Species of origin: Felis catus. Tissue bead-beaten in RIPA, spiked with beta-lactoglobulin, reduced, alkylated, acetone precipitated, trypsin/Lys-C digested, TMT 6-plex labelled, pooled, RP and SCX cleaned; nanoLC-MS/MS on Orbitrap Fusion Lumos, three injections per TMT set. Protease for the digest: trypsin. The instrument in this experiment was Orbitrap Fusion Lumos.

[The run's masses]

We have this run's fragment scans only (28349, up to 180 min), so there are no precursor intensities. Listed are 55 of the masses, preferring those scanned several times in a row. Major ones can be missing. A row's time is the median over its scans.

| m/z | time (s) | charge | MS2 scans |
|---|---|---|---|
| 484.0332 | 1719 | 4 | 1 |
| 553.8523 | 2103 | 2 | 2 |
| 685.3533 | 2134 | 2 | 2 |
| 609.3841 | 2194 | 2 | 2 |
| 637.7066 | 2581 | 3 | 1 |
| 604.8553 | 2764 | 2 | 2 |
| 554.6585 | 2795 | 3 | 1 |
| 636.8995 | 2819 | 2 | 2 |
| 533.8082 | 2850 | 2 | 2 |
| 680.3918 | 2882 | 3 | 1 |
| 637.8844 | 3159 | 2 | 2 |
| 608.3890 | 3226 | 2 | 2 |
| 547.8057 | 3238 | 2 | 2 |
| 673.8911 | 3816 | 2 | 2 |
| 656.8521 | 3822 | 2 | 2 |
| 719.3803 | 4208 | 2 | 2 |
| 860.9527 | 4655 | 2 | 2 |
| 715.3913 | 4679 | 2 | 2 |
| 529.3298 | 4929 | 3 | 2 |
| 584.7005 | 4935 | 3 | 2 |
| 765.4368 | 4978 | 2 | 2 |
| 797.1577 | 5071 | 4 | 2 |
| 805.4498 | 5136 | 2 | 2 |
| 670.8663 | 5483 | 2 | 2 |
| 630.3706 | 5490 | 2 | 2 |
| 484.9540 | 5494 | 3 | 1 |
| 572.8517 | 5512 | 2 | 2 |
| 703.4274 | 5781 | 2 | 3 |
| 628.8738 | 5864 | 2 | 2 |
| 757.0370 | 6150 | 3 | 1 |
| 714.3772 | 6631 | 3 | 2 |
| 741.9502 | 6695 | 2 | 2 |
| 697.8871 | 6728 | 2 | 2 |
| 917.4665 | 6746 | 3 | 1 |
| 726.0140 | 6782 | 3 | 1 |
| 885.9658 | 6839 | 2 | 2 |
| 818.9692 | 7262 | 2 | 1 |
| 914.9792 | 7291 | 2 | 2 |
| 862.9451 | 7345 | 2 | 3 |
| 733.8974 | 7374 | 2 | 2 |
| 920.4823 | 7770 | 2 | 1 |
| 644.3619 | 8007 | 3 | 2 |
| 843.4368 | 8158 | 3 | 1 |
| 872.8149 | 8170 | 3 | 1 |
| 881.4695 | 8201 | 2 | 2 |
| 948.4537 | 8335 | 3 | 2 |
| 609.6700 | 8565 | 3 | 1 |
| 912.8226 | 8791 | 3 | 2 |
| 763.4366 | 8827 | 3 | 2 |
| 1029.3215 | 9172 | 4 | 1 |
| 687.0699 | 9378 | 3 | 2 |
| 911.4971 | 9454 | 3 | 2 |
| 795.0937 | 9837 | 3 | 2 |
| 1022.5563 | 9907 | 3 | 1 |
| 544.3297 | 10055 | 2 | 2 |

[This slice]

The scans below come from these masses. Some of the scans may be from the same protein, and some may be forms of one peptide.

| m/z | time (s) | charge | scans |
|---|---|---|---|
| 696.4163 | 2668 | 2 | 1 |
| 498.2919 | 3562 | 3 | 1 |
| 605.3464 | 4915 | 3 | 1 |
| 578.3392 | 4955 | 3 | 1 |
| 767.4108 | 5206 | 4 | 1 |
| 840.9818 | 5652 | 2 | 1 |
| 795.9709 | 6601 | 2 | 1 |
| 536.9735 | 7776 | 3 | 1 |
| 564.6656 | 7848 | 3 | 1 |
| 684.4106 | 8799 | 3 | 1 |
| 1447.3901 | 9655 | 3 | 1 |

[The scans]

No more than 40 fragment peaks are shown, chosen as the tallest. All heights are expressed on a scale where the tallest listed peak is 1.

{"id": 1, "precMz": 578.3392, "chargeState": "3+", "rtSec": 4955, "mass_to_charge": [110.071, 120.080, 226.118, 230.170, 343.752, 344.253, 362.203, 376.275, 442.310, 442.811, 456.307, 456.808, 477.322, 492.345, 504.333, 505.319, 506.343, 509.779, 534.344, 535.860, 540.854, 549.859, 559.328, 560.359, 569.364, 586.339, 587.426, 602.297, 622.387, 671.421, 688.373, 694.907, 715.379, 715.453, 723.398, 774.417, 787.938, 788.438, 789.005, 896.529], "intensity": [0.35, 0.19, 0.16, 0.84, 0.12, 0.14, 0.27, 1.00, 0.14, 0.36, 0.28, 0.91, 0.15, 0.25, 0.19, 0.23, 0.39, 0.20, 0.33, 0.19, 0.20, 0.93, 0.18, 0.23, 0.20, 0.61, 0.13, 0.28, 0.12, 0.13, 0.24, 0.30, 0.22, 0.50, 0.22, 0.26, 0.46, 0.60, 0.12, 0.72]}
Interpretation: (+229.16)-DQEIFRPLEK(+229.16) [99%]
Peak assignments:
imm(F)	120.08
intact tag	230.17
y1	376.28
y2	505.32
b6 2+	509.78
b3	602.30
y9 2+	694.91
b4	715.38
y4	715.45

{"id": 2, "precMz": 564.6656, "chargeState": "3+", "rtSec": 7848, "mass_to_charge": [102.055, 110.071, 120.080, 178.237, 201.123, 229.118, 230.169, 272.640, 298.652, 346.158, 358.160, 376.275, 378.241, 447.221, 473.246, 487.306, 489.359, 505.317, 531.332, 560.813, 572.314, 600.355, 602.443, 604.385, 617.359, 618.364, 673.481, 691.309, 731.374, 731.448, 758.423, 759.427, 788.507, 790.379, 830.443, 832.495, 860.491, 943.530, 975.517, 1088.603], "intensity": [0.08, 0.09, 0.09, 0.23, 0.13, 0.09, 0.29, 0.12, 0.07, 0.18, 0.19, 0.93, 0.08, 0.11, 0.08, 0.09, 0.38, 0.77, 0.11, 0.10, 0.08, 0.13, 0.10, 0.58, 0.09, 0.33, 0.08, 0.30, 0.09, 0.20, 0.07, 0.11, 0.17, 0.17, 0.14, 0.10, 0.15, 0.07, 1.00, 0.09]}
Interpretation: (+229.16)-TISSLEDIVEK(+229.16) [99%]
Peak assignments:
imm(E)	102.06
internal IS	201.12
internal DI	229.12
intact tag	230.17
internal LED	358.16
y1	376.28
y2-H2O	487.31
y2	505.32
b3	531.33
b4-H2O	600.36
y3	604.39
b4	618.36
b5	731.45
y5	832.50
b6	860.49
y6-H2O	943.53
b7	975.52
b8	1088.60

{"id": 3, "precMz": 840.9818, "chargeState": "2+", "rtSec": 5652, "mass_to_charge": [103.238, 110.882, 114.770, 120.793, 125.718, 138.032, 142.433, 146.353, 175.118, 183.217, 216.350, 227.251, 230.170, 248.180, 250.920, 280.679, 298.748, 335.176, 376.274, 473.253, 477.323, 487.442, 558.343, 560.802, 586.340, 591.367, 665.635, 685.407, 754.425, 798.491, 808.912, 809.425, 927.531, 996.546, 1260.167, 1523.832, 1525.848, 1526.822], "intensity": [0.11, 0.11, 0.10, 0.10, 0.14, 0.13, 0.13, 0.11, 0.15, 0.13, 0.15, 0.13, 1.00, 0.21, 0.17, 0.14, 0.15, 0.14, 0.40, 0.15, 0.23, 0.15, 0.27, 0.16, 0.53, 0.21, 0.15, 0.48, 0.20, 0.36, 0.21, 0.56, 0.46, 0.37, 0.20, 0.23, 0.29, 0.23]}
Interpretation: (+229.16)-GEGLVLEYNTK(+229.16) [99%]
Peak assignments:
intact tag	230.17
y1	376.27
b3	473.25
y2	477.32
a4	558.34
b4	586.34
y3	591.37
b5	685.41
y4	754.43
b6	798.49
b7	927.53
y6	996.55

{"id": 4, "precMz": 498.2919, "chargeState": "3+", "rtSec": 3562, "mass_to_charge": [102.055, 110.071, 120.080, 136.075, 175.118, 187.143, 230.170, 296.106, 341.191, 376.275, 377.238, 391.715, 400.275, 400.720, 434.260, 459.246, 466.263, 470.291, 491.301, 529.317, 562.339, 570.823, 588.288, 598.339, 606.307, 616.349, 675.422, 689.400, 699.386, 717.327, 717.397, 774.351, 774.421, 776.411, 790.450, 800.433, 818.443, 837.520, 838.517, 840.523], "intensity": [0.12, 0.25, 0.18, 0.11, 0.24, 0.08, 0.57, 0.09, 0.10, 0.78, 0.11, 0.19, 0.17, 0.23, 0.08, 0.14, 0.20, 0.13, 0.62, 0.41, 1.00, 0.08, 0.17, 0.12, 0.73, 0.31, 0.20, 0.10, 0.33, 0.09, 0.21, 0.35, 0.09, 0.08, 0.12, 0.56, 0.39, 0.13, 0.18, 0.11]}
Interpretation: (+229.16)-GLESTTLADK(+229.16) [99%]
Peak assignments:
imm(E)	102.06
intact tag	230.17
y1	376.28
b2	400.28
y2	491.30
b3	529.32
y3	562.34
b4-H2O	598.34
b4	616.35
y4	675.42
a5	689.40
b5-H2O	699.39
b5	717.40
a6	790.45
b6-H2O	800.43
b6	818.44

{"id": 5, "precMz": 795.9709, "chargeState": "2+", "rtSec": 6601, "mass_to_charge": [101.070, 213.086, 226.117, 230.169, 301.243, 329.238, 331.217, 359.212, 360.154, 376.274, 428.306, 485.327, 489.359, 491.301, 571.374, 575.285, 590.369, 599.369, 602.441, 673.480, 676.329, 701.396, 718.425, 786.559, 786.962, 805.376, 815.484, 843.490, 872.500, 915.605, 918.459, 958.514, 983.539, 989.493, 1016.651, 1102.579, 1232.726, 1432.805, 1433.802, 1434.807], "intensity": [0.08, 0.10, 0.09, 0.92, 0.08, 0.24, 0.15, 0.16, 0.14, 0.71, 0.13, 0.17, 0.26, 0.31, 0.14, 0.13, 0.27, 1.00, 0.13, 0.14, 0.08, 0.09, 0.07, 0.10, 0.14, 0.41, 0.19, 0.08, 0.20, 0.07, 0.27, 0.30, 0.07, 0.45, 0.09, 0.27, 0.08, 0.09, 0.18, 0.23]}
Interpretation: (+229.16)-ESETELALLK(+229.16) [99%]
Peak assignments:
intact tag	230.17
a1	331.22
b1	359.21
y1	376.27
y2	489.36
b3	575.29
y3	602.44
y4	673.48
b4	676.33
y5	786.56
p-H2O 2+	786.96
b5	805.38
y6	915.61
b6	918.46
b7	989.49
y7	1016.65
b8	1102.58
y9	1232.73

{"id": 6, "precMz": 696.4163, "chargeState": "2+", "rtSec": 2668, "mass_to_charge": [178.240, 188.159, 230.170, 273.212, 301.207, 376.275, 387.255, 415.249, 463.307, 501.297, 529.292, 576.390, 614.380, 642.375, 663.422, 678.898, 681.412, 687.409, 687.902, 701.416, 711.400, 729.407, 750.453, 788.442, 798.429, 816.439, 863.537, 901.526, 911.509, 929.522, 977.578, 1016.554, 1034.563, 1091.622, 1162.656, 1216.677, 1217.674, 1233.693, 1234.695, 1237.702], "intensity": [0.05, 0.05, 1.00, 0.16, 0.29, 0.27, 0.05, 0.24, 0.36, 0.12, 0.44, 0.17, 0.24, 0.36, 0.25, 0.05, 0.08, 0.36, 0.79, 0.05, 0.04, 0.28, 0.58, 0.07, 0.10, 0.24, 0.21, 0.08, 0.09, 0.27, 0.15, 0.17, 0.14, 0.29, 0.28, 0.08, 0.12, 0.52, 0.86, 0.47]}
Interpretation: (+229.16)-ANNLSSLSK(+229.16) [99%]
Peak assignments:
intact tag	230.17
a1	273.21
b1	301.21
y1	376.28
a2	387.26
b2	415.25
y2	463.31
a3	501.30
b3	529.29
y3	576.39
a4	614.38
b4	642.38
y4	663.42
p-H2O 2+	687.41
p-NH3 2+	687.90
a5	701.42
b5-H2O	711.40
b5	729.41
y5	750.45
a6	788.44
b6-H2O	798.43
b6	816.44
y6	863.54
a7	901.53
b7-H2O	911.51
b7	929.52
y7	977.58
b8	1016.55
y8	1091.62

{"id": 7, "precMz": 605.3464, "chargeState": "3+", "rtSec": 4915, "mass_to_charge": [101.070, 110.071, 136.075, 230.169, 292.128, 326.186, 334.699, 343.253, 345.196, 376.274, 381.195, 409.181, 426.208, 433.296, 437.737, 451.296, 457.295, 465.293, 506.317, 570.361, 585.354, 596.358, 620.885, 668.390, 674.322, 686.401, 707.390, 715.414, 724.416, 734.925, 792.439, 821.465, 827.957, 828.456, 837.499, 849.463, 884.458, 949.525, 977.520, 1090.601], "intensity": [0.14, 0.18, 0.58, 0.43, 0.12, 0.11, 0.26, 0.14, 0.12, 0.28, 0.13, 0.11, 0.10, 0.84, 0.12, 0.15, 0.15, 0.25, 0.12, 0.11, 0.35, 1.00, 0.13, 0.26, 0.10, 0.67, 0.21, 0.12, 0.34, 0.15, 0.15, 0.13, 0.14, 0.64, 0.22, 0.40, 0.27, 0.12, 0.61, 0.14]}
Interpretation: (+229.16)-INQTYQLQYGK(+229.16) [99%]
Peak assignments:
imm(Q)	101.07
imm(Y)	136.08
intact tag	230.17
internal YQ	292.13
b1	343.25
y1	376.27
y2	433.30
b2	457.30
b3	585.35
y3	596.36
b4-H2O	668.39
b4	686.40
y4-NH3	707.39
y4	724.42
a5	821.47
y5	837.50
b5	849.46
a6	949.53
b6	977.52
b7	1090.60

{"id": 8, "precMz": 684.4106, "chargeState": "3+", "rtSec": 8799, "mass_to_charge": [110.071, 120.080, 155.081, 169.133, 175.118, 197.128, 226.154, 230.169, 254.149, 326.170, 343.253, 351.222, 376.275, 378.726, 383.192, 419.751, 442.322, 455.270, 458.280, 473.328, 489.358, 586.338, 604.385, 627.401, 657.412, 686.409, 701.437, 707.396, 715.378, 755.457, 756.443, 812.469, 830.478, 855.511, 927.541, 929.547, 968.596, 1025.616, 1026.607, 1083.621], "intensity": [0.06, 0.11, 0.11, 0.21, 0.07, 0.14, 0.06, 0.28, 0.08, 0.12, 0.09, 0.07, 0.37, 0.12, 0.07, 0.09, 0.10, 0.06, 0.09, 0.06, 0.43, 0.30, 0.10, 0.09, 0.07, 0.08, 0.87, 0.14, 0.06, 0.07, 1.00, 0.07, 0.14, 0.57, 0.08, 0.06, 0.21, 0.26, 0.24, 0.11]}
Interpretation: (+229.16)-LDGAVAVLGPVEPDLK(+229.16) [99%]
Peak assignments:
internal GP	155.08
internal PV-CO	169.13
internal PV	197.13
intact tag	230.17
internal GPV	254.15
internal PVE	326.17
b1	343.25
y4 2+	351.22
y1	376.28
internal GPVE	383.19
b2	458.28
y2	489.36
b4	586.34
y3	604.39
y4	701.44
b6	756.44
y5-H2O	812.47
y5	830.48
b7	855.51
y6	929.55
b8	968.60
b9	1025.62
y7	1026.61
y8	1083.62

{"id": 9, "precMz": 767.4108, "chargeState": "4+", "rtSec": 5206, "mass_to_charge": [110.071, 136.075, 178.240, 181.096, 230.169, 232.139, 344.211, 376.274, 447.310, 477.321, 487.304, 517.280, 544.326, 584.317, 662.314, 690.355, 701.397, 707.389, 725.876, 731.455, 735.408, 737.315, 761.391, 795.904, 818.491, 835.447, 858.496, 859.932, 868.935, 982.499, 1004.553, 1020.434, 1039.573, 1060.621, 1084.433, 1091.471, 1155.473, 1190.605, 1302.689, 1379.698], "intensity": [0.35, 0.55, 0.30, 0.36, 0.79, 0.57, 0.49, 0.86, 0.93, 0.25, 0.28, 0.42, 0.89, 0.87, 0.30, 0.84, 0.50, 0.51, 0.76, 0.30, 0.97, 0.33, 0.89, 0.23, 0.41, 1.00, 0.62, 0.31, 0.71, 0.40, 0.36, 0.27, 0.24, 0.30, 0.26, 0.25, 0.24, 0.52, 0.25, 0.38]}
Interpretation: (+229.16)-RPDVVENQPDAASQLNVDASGNLAK(+229.16) [99%]
Peak assignments:
intact tag	230.17
y1	376.27
y2	447.31
b8 2+	584.32
b10 2+	690.36
b11 2+	725.88
y5	731.46
b12 2+	761.39
b13-H2O 2+	795.90
y6	818.49
y15-H2O 2+	835.45
b14-H2O 2+	859.93
b14 2+	868.94
b16 2+	982.50
y8	1004.55
b7	1039.57
b10	1379.70

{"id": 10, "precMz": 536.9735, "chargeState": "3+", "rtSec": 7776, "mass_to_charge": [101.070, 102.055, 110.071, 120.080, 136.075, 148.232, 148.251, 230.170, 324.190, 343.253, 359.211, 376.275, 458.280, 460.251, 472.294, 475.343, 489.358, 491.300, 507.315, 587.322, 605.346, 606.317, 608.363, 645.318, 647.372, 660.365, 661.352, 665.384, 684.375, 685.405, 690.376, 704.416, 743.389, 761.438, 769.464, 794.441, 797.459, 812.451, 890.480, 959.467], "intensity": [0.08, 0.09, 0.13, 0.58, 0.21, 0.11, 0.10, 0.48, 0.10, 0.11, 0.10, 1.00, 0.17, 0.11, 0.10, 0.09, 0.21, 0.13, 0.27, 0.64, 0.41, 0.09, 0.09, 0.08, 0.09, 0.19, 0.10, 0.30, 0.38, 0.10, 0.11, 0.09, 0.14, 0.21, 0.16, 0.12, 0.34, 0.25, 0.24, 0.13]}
Interpretation: (+229.16)-EIDPIFGTMK(+229.16) [99%]
Peak assignments:
imm(E)	102.06
imm(F)	120.08
intact tag	230.17
y4-H2O 2+	324.19
b1	359.21
y1	376.28
b2	472.29
y2	507.32
b3	587.32
y3	608.36
y4-H2O	647.37
y4	665.38
b4	684.38
a5	769.46
y5-H2O	794.44
b5	797.46
y5	812.45
Looks chimeric with: (+229.16)-IDFVGELNDK(+229.16) [z=3] - b2 458.28, y2 491.30, b3 605.35, b4 704.42, b5 761.44, b6 890.48

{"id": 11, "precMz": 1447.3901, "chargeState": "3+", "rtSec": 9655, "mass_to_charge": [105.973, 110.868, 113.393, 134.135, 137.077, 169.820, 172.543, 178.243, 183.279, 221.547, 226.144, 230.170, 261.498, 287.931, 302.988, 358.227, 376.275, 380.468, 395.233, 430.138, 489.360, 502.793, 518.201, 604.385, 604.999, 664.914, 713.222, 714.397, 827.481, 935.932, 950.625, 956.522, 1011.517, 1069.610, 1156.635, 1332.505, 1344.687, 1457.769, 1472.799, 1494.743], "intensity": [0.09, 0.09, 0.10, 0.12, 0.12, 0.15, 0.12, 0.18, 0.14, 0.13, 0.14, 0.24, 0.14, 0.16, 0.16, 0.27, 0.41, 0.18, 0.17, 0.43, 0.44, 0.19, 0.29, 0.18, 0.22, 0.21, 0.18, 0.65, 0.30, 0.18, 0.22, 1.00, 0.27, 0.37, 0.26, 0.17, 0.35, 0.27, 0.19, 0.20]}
Interpretation: (+229.16)-QIQDLEISSVEVDPC(+57.02)GDAQAAAEGAVLGLYEYDDLK(+229.16) [90%]
Peak assignments:
intact tag	230.17
b1	358.23
y1	376.28
internal DPC(+57.02)G	430.14
y2	489.36
y3	604.39
b4	714.40
b5	827.48
b6	956.52
y6	1011.52
b7	1069.61
b8	1156.64
y9	1344.69
y10	1457.77

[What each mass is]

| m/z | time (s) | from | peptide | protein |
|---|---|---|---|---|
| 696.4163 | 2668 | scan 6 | (+229.16)-ANNLSSLSK(+229.16) | SEC22B |
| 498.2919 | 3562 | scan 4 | (+229.16)-GLESTTLADK(+229.16) | CSRP1 |
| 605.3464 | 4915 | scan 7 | (+229.16)-INQTYQLQYGK(+229.16) | ANXA5 |
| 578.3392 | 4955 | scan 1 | (+229.16)-DQEIFRPLEK(+229.16) | NES |
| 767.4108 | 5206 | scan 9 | (+229.16)-RPDVVENQPDAASQLNVDASGNLAK(+229.16) | HMMR |
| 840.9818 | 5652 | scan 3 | (+229.16)-GEGLVLEYNTK(+229.16) | SLC3A1 |
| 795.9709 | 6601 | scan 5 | (+229.16)-ESETELALLK(+229.16) | M6PR |
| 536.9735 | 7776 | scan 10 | (+229.16)-EIDPIFGTMK(+229.16) | SLC3A1 |
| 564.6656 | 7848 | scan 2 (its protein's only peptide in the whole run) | (+229.16)-TISSLEDIVEK(+229.16) | TMEM192 (rests on one peptide) |
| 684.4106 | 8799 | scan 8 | (+229.16)-LDGAVAVLGPVEPDLK(+229.16) | SLC3A1 |
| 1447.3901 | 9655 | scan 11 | (+229.16)-QIQDLEISSVEVDPC(+57.02)GDAQAAAEGAVLGLYEYDDLK(+229.16) | LAP3 |

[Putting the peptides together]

- Scans 3, 8 and 10: 3 peptides of Glycosyl hydrolase family 13 catalytic domain-containing protein (SLC3A1, A0ABI7XXP2). These scans cover residues 41-56, 178-187 and 639-649 of its 681 residues.